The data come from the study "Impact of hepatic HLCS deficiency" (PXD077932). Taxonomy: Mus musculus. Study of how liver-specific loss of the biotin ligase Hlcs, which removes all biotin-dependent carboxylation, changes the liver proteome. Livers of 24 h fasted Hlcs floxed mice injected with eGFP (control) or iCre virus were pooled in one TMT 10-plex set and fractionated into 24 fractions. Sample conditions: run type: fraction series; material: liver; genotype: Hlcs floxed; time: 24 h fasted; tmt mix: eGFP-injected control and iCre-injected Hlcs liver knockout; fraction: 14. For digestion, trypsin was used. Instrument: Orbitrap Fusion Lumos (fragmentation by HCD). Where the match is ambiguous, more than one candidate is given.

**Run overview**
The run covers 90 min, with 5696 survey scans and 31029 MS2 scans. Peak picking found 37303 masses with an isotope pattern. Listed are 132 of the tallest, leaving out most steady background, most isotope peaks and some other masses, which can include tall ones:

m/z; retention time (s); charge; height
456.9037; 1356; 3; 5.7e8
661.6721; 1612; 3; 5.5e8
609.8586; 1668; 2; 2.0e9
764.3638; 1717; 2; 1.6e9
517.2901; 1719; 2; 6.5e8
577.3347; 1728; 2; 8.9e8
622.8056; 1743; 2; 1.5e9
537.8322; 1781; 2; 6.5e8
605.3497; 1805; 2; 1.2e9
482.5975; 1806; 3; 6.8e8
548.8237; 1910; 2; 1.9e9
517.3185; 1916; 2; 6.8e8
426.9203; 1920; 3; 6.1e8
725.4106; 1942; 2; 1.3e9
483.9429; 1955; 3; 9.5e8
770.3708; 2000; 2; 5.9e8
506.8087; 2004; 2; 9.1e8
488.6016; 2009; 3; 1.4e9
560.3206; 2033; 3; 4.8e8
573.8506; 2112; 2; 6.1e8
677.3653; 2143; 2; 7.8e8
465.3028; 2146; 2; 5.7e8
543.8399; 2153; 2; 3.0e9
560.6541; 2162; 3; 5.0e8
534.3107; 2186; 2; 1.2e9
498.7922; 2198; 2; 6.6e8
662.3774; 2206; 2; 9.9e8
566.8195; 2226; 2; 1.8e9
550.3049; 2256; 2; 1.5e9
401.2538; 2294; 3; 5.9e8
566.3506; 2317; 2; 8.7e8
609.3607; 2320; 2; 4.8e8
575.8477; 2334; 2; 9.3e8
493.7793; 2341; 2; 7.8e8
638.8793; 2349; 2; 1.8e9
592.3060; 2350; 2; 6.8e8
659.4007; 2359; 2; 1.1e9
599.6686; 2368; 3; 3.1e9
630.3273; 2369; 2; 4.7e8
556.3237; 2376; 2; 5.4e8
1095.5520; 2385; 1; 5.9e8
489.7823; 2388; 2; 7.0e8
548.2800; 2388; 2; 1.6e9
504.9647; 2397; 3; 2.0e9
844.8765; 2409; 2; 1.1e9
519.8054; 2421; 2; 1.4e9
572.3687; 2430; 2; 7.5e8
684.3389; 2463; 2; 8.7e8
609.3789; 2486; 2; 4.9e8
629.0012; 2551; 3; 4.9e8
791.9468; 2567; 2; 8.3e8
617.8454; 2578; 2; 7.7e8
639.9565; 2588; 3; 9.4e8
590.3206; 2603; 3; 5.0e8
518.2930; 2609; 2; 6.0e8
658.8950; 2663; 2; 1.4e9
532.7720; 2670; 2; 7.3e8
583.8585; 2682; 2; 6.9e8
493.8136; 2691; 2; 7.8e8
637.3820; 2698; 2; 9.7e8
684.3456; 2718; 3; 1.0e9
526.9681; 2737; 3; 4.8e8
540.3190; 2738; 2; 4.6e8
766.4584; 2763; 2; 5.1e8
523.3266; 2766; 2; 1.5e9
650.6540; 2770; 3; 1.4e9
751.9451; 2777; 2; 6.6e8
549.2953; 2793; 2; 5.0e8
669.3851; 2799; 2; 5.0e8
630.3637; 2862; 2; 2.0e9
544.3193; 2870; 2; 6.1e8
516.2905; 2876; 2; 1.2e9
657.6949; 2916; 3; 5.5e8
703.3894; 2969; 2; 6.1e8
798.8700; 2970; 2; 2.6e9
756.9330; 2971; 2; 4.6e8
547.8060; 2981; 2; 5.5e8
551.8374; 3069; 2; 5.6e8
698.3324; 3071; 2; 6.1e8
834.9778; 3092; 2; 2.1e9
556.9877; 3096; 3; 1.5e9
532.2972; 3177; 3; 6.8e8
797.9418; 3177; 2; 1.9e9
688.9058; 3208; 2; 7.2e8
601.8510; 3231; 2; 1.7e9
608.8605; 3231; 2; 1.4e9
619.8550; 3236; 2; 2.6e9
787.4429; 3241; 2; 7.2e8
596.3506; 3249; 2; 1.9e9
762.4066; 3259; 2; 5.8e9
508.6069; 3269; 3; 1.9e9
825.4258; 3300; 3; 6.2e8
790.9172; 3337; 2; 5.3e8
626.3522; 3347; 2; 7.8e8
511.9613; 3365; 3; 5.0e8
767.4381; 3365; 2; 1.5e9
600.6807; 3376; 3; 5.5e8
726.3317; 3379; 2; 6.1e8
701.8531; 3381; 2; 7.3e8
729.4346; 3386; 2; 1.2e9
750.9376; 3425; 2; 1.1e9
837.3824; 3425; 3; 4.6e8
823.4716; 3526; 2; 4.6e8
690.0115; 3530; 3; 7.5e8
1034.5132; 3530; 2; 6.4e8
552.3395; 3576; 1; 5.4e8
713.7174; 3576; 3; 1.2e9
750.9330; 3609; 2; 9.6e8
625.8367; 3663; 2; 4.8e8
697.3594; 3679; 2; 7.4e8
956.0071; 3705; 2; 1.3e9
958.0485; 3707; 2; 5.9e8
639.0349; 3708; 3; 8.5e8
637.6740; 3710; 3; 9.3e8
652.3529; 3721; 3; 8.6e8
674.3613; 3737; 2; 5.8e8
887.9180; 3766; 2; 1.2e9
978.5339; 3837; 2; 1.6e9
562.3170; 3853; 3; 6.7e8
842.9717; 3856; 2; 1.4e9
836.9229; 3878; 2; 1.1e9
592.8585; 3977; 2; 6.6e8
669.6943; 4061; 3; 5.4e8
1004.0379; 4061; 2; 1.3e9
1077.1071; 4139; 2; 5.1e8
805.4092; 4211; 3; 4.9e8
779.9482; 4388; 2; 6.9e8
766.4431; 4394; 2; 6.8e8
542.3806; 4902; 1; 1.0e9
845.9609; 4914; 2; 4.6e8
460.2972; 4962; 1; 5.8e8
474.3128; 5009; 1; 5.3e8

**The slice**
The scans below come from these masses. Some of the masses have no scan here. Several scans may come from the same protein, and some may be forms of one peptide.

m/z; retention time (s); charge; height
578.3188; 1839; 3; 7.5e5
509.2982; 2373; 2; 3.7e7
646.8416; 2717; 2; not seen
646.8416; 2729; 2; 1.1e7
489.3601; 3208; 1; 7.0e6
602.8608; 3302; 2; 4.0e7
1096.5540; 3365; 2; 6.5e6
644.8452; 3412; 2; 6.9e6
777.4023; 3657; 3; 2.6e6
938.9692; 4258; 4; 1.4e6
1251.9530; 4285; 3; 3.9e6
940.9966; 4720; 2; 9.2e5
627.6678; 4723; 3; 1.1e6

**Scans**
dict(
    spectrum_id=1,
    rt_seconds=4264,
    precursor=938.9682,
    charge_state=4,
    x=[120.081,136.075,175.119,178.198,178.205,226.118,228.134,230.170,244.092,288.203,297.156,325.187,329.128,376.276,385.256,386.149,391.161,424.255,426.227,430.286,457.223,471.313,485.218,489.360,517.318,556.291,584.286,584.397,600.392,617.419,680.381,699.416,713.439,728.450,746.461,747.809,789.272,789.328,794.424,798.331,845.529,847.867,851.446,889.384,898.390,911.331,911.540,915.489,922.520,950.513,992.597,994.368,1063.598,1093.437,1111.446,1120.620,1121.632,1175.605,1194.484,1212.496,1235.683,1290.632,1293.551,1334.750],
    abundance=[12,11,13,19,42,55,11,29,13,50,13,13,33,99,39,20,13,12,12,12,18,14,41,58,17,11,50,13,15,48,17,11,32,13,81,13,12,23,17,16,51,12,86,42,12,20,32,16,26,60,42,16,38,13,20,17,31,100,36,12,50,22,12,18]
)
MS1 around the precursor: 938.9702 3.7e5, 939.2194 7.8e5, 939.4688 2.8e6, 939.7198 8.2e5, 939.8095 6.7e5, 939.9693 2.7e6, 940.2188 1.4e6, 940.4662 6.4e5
Peak assignments:
- 136.075: imm(Y)
- 175.119: y(1)
- 230.170: intact tag
- 288.203: y(2)
- 385.256: y(3)
- 430.286: b(2)
- 517.318: b(3)
- 680.381: b(4)
- 699.416: y(6)
- 794.424: b(5)
- 851.446: b(6)
- 915.489: y(8)
- 922.520: a(7)
- 950.513: b(7)
- 1063.598: b(8)
- 1120.620: b(9)
- 1175.605: y(10)
- 1290.632: y(11)
What it could be:
1) [+229.1629]-TVSYNGVLGPEC[+57.0215]GTEDINLTLDPYSENSIPLR (highly likely)

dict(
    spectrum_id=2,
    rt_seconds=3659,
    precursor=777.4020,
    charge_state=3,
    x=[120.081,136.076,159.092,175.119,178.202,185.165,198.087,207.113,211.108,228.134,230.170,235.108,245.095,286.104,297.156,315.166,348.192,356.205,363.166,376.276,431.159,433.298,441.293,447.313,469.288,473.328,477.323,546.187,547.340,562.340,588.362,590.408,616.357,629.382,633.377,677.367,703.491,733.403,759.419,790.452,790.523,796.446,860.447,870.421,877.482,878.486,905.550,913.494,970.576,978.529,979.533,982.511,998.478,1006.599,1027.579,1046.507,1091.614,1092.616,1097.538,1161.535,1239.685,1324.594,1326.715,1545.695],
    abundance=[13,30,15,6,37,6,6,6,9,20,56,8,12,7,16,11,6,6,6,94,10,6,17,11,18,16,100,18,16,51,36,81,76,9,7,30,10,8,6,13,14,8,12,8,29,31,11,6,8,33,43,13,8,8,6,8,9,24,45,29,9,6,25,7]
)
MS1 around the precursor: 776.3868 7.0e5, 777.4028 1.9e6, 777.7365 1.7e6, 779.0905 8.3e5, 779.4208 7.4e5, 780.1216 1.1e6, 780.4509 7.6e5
Peak assignments:
- 120.081: imm(F)
- 136.076: imm(Y)
- 230.170: intact tag
- 356.205: b(3)
- 376.276: y(1)
- 431.159: internal PM[+15.9949]AD
- 441.293: a(4)
- 469.288: b(4)
- 477.323: y(2)
- 546.187: internal PM[+15.9949]ADD
- 588.362: a(5)
- 590.408: y(3)
- 616.357: b(5)
- 703.491: y(4)
- 790.523: y(5)
- 796.446: b(7)-64
- 860.447: b(7)
- 905.550: y(6)
- 982.511: b(9)-64
- 1006.599: y(7)
- 1046.507: b(9)
- 1097.538: b(10)-64
- 1161.535: b(10)
- 1324.594: b(11)
What it could be:
1) RAQIFPM[+15.9949]ADDYTDSLITK[+229.1629] (almost certain)

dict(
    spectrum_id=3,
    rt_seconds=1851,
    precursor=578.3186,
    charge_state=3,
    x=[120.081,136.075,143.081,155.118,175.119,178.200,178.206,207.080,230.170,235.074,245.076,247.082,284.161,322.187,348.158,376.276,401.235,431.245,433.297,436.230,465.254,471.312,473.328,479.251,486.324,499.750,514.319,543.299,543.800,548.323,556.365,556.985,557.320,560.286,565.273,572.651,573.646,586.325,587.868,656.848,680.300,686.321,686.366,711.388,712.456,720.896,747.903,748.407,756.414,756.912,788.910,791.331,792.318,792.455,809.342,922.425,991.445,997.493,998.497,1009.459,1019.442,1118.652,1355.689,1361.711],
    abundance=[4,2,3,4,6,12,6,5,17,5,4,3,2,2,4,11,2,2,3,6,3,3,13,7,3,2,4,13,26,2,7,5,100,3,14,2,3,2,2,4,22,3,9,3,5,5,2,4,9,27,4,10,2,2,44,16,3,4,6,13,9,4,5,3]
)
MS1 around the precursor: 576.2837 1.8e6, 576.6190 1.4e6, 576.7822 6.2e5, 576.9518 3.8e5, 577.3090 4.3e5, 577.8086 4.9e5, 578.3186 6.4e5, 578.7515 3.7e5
Peak assignments:
- 230.170: intact tag
- 376.276: y(1)
- 401.235: b(3)
- 473.328: y(2)
- 479.251: b(8)^2
- 486.324: a(4)
- 514.319: b(4)
- 556.365: y(3)-64
- 556.985: parent-64^3
- 686.366: b(6)
- 712.456: y(5)-64
- 997.493: b(9)-17
What it could be:
1) [+229.1629]-GGGIGDRDGVM[+15.9949]PK[+229.1629] (highly likely)

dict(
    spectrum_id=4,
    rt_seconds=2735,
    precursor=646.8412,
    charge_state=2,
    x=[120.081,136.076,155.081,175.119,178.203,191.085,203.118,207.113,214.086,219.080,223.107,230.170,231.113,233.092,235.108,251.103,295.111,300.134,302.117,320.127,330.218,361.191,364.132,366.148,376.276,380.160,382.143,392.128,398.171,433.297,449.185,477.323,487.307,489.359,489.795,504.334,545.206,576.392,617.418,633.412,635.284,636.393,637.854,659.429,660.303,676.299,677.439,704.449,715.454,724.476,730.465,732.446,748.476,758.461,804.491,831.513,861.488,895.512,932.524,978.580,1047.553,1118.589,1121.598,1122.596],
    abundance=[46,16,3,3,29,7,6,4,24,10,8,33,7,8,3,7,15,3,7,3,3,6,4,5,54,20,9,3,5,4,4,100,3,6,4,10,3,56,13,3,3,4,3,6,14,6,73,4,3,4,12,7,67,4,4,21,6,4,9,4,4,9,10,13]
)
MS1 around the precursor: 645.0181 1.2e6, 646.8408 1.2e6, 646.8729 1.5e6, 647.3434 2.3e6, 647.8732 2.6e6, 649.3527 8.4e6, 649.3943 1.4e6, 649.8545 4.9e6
Peak assignments:
- 120.081: imm(F)
- 136.076: imm(Y)
- 191.085: internal M[+15.9949]A-28
- 207.113: internal SF-28
- 219.080: internal M[+15.9949]A
- 223.107: a(2)
- 230.170: intact tag
- 233.092: b(2)-18
- 235.108: internal SF
- 251.103: b(2)
- 295.111: internal FM[+15.9949]
- 302.117: internal M[+15.9949]AT-18
- 320.127: internal M[+15.9949]AT
- 330.218: y(4)-18^2
- 364.132: internal SFM[+15.9949]-18
- 366.148: internal FM[+15.9949]A
- 376.276: y(1)
- 380.160: b(3)-18
- 382.143: internal SFM[+15.9949]
- 398.171: b(3)
- 477.323: y(2)
- 545.206: b(4)
- 576.392: y(3)
- 659.429: y(4)-18
- 677.439: y(4)
- 730.465: y(5)-18
- 748.476: y(5)
- 831.513: y(6)-64
- 895.512: y(6)
- 978.580: y(7)-64
What it could be:
1) YSFM[+15.9949]ATVTK[+229.1629] (almost certain)

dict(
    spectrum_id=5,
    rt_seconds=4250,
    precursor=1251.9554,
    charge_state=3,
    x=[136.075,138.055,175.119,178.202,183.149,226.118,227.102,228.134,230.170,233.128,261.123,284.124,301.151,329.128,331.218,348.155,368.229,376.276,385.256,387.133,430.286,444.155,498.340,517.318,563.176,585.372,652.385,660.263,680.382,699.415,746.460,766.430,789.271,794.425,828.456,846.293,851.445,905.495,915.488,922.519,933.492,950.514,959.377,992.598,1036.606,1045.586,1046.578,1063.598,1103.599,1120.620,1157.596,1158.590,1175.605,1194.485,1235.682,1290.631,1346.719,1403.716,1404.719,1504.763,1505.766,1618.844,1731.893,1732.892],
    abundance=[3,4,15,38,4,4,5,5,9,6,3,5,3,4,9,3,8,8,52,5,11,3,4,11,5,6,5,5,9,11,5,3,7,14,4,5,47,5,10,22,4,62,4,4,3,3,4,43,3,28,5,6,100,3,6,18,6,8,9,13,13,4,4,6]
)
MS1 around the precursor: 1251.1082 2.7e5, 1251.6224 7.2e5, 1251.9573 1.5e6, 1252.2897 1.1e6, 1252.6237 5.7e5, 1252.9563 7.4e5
Peak assignments:
- 136.075: imm(Y)
- 175.119: y(1)
- 227.102: internal PE
- 228.134: internal IN
- 230.170: intact tag
- 233.128: internal PY-28
- 261.123: internal PY
- 284.124: internal GPE
- 331.218: b(1)
- 348.155: internal PYS
- 368.229: y(3)-17
- 385.256: y(3)
- 387.133: internal PEC[+57.0215]
- 430.286: b(2)
- 444.155: internal GPEC[+57.0215]
- 498.340: y(4)
- 517.318: b(3)
- 585.372: y(5)
- 652.385: a(4)
- 680.382: b(4)
- 699.415: y(6)
- 766.430: a(5)
- 794.425: b(5)
- 828.456: y(7)
- 851.445: b(6)
- 915.488: y(8)
- 922.519: a(7)
- 933.492: b(7)-17
- 950.514: b(7)
- 1045.586: b(8)-18
- 1046.578: b(8)-17
- 1063.598: b(8)
- 1103.599: b(9)-17
- 1120.620: b(9)
- 1157.596: y(10)-18
- 1158.590: y(10)-18+i
- 1175.605: y(10)
- 1290.631: y(11)
- 1346.719: b(11)
- 1403.716: y(12)
- 1404.719: y(12)+i
- 1504.763: y(13)
- 1505.766: y(13)+i
- 1731.893: y(15)
- 1732.892: y(15)+i
What it could be:
1) [+229.1629]-TVSYNGVLGPEC[+57.0215]GTEDINLTLDPYSENSIPLR selected as M+1 (almost certain)

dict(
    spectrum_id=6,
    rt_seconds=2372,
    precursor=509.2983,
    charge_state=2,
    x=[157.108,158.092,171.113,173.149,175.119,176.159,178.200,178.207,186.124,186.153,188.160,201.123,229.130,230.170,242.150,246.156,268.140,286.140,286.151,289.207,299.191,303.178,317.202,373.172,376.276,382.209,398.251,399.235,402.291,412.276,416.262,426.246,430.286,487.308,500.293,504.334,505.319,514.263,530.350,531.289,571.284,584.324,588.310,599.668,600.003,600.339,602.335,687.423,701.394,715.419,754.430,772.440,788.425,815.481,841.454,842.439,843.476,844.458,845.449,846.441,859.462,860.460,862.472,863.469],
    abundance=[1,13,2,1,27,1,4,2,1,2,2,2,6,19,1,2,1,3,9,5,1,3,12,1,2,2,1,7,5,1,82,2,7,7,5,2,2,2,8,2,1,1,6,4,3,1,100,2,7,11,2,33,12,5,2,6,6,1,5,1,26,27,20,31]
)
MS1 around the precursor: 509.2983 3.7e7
Peak assignments:
- 157.108: y(1)-18
- 158.092: y(1)-17
- 171.113: internal IG
- 175.119: y(1)
- 229.130: y(2)-17
- 230.170: intact tag
- 242.150: internal LGA
- 246.156: y(2)
- 286.140: internal IGD
- 286.151: y(3)-17
- 289.207: a(1)
- 303.178: y(3)
- 317.202: b(1)
- 398.251: y(4)-18
- 399.235: y(4)-17
- 402.291: a(2)
- 412.276: b(2)-18
- 416.262: y(4)
- 430.286: b(2)
- 487.308: b(3)
- 500.293: parent-18^2
- 514.263: y(5)-17
- 531.289: y(5)
- 571.284: y(6)-17
- 584.324: b(4)-18
- 588.310: y(6)
- 602.335: b(4)
- 687.423: a(5)
- 701.394: y(7)
- 715.419: b(5)
- 754.430: b(6)-18
- 772.440: b(6)
- 815.481: a(7)
- 843.476: b(7)
What it could be:
1) [+229.1629]-SIGDLGAR (almost certain)

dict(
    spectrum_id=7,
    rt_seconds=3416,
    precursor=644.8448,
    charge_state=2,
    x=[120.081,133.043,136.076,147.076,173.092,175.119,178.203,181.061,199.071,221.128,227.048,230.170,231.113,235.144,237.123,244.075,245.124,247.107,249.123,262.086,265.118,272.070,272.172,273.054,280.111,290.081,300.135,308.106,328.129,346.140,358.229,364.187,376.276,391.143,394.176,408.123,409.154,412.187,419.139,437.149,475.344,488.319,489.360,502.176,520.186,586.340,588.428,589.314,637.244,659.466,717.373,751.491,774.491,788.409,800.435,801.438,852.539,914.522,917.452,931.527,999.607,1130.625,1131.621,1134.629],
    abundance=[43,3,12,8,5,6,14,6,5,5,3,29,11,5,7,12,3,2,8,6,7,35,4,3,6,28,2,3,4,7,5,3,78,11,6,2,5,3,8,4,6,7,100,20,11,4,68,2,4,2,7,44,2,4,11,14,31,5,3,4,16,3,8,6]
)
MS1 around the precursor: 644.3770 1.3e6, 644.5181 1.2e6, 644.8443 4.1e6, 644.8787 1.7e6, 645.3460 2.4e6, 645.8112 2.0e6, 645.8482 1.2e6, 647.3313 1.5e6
Peak assignments:
- 120.081: imm(F)
- 133.043: imm(C(cam))
- 136.076: imm(Y)
- 221.128: internal FT-28
- 230.170: intact tag
- 231.113: internal FT-18
- 237.123: internal TY-28
- 247.107: internal TY-18
- 249.123: internal FT
- 262.086: a(2)
- 265.118: internal TY
- 272.070: b(2)-18
- 280.111: internal C[+57.0215]F-28
- 290.081: b(2)
- 308.106: internal C[+57.0215]F
- 364.187: internal TYV
- 376.276: y(1)
- 394.176: internal FTY-18
- 409.154: a(3)
- 412.187: internal FTY
- 419.139: b(3)-18
- 437.149: b(3)
- 489.360: y(2)
- 520.186: b(4)-18
- 588.428: y(3)
- 751.491: y(4)
- 852.539: y(5)
- 999.607: y(6)
What it could be:
1) EC[+57.0215]FTYVLK[+229.1629] (almost certain)

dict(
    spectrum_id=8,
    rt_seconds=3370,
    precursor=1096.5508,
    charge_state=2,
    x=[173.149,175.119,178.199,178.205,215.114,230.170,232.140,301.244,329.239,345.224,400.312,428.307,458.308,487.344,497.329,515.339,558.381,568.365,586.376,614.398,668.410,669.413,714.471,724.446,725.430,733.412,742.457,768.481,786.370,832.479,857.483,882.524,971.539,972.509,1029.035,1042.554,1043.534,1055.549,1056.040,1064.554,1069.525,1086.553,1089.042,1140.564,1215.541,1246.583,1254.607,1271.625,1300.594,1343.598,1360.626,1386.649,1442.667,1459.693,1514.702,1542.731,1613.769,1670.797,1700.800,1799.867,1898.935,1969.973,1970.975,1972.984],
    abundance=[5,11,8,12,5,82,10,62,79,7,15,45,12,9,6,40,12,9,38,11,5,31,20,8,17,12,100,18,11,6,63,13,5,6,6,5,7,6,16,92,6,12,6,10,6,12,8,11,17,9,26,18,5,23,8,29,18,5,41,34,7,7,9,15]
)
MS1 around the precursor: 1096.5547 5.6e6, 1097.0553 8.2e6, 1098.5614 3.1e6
Peak assignments:
- 175.119: y(1)
- 215.114: y(2)-17
- 230.170: intact tag
- 232.140: y(2)
- 301.244: a(1)
- 329.239: b(1)
- 345.224: y(3)
- 400.312: a(2)
- 428.307: b(2)
- 458.308: y(4)
- 487.344: a(3)
- 497.329: b(3)-18
- 515.339: b(3)
- 558.381: a(4)
- 568.365: b(4)-18
- 586.376: b(4)
- 614.398: y(6)
- 669.413: b(5)-64
- 725.430: y(7)-17
- 733.412: b(5)
- 742.457: y(7)
- 768.481: b(6)-64
- 832.479: b(6)
- 857.483: y(8)
- 882.524: b(7)-64
- 972.509: y(9)
- 1042.554: b(8)-64
- 1064.554: parent-64^2
- 1069.525: y(10)-17
- 1086.553: y(10)
- 1246.583: y(11)
- 1271.625: b(10)-64
- 1343.598: y(12)-17
- 1360.626: y(12)
- 1386.649: b(11)-64
- 1442.667: y(13)-17
- 1459.693: y(13)
- 1514.702: b(12)-64
- 1542.731: y(14)-64
- 1613.769: y(15)-64
- 1670.797: b(14)-64
- 1700.800: y(16)-64
- 1799.867: y(17)-64
What it could be:
1) [+229.1629]-VVSAM[+15.9949]VNC[+57.0215]NDDQGVLLGR (almost certain)

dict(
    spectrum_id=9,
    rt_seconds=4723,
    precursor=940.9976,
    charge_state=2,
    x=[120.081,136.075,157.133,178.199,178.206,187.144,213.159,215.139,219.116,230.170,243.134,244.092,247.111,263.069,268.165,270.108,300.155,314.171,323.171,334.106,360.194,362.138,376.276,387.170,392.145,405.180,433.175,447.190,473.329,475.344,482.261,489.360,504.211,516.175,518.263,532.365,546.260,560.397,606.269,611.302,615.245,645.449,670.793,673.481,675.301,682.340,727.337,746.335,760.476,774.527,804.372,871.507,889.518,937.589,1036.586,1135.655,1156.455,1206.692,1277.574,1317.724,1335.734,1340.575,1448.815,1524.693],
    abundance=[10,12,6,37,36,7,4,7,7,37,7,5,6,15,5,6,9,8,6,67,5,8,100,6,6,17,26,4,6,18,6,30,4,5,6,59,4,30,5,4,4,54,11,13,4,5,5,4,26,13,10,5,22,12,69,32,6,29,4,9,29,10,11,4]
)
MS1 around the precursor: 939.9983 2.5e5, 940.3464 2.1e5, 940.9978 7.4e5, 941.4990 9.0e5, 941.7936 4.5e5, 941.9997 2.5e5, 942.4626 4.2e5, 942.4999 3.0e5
Peak assignments:
- 120.081: imm(F)
- 213.159: internal VI
- 215.139: internal IE-28
- 219.116: internal M[+15.9949]V-28
- 230.170: intact tag
- 243.134: internal IE
- 247.111: internal M[+15.9949]V
- 263.069: internal DM[+15.9949]
- 270.108: b(3)-64
- 300.155: internal EAV
- 314.171: internal IEA
- 334.106: b(3)
- 360.194: internal M[+15.9949]VI
- 362.138: internal DM[+15.9949]V
- 376.276: y(1)
- 392.145: internal FED
- 405.180: a(4)
- 433.175: b(4)
- 475.344: y(2)
- 482.261: b(5)-64
- 518.263: a(5)
- 532.365: y(3)
- 546.260: b(5)
- 611.302: b(6)-64
- 645.449: y(4)
- 675.301: b(6)
- 682.340: b(7)-64
- 746.335: b(7)
- 760.476: y(5)
- 871.507: y(6)-18
- 889.518: y(6)
- 1036.586: y(7)
- 1135.655: y(8)
- 1206.692: y(9)
- 1317.724: y(10)-18
- 1335.734: y(10)
- 1448.815: y(11)
What it could be:
1) ADM[+15.9949]VIEAVFEDLGVK[+229.1629] (almost certain)

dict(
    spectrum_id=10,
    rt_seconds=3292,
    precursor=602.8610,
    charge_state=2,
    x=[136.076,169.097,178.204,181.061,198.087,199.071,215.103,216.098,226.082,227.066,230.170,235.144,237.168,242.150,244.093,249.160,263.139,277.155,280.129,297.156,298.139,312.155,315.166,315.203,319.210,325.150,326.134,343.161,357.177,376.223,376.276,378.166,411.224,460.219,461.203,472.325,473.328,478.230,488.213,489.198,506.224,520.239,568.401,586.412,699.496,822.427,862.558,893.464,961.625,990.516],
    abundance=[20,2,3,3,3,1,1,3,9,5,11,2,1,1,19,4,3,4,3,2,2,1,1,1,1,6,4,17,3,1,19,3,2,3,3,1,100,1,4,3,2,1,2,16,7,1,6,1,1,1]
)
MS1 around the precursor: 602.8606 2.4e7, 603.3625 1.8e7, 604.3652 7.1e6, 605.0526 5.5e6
Peak assignments:
- 136.076: imm(Y)
- 215.103: internal DV
- 216.098: a(2)
- 226.082: b(2)-18
- 227.066: b(2)-17
- 230.170: intact tag
- 235.144: internal VY-28
- 244.093: b(2)
- 249.160: internal YL-28
- 263.139: internal VY
- 277.155: internal YL
- 315.166: a(3)
- 325.150: b(3)-18
- 326.134: b(3)-17
- 343.161: b(3)
- 376.223: internal VYL
- 376.276: y(1)
- 378.166: internal DVY
- 473.328: y(2)
- 478.230: a(4)
- 488.213: b(4)-18
- 489.198: b(4)-17
- 506.224: b(4)
- 568.401: y(3)-18
- 586.412: y(3)
- 699.496: y(4)
- 862.558: y(5)
- 961.625: y(6)
What it could be:
1) QDVYLLPK[+229.1629] (almost certain)

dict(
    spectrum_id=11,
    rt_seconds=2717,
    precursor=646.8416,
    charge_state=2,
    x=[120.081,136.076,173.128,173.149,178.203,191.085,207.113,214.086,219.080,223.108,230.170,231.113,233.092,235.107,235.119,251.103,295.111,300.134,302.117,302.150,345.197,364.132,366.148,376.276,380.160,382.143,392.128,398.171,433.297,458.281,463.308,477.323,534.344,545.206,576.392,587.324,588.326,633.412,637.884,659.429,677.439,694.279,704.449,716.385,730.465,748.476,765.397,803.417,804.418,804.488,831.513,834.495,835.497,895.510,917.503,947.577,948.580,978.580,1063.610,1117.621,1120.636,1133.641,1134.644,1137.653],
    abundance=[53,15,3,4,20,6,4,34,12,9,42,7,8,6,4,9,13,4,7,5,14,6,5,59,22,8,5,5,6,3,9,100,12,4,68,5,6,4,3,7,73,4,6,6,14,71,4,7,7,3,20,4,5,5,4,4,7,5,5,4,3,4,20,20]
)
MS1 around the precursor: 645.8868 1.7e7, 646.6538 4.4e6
The same precursor as scan 4 and at about the same time. Shared peaks include scan 4's b(3), b(4), y(1), y(2), y(3), y(4), y(5) and y(6).
Peak assignments:
- 120.081: imm(F)
- 136.076: imm(Y)
- 191.085: internal M[+15.9949]A-28
- 207.113: internal SF-28
- 219.080: internal M[+15.9949]A
- 223.108: a(2)
- 230.170: intact tag
- 233.092: b(2)-18
- 235.107: internal SF
- 251.103: b(2)
- 295.111: internal FM[+15.9949]
- 364.132: internal SFM[+15.9949]-18
- 366.148: internal FM[+15.9949]A
- 376.276: y(1)
- 380.160: b(3)-18
- 382.143: internal SFM[+15.9949]
- 398.171: b(3)
- 477.323: y(2)
- 545.206: b(4)
- 576.392: y(3)
- 659.429: y(4)-18
- 677.439: y(4)
- 730.465: y(5)-18
- 748.476: y(5)
- 831.513: y(6)-64
- 895.510: y(6)
- 978.580: y(7)-64
What it could be:
1) YSFM[+15.9949]ATVTK[+229.1629] (almost certain)

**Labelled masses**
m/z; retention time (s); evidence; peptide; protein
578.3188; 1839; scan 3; [+229.1629]-GGGIGDRDGVM[+15.9949]PK[+229.1629]; Alas1
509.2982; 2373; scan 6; [+229.1629]-SIGDLGAR; Mri1
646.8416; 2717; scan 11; YSFM[+15.9949]ATVTK[+229.1629]; Ahcyl1
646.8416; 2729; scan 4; YSFM[+15.9949]ATVTK[+229.1629]; Ahcyl1
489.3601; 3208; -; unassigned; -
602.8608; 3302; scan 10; QDVYLLPK[+229.1629]; Ahcyl1 (or a close relative)
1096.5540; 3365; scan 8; [+229.1629]-VVSAM[+15.9949]VNC[+57.0215]NDDQGVLLGR; Tgm2
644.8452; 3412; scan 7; EC[+57.0215]FTYVLK[+229.1629]; Xpnpep1
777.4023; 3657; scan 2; RAQIFPM[+15.9949]ADDYTDSLITK[+229.1629]; Alas1
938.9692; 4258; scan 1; [+229.1629]-TVSYNGVLGPEC[+57.0215]GTEDINLTLDPYSENSIPLR; Tgm2
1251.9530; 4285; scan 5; [+229.1629]-TVSYNGVLGPEC[+57.0215]GTEDINLTLDPYSENSIPLR selected as M+1; Tgm2
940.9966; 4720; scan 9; ADM[+15.9949]VIEAVFEDLGVK[+229.1629]; Hadha
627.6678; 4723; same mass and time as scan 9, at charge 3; ADM[+15.9949]VIEAVFEDLGVK[+229.1629]; Hadha

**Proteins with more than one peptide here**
- Scans 1, 5 and 8: 2 peptides of Protein-glutamine gamma-glutamyltransferase 2 (Tgm2, P21981). These scans cover residues 223-240 and 513-544 of its 686 residues.
- Scans 2 and 3: 2 peptides of 5-aminolevulinate synthase, non-specific, mitochondrial (Alas1, Q8VC19). These scans cover residues 227-244 and 425-437 of its 642 residues.
- Scans 4, 10 and 11: 2 peptides of S-adenosylhomocysteine hydrolase-like protein 1 (Ahcyl1, Q80SW1). These scans cover residues 28-36 and 479-486 of its 530 residues. 1 of the peptides could also come from a close relative.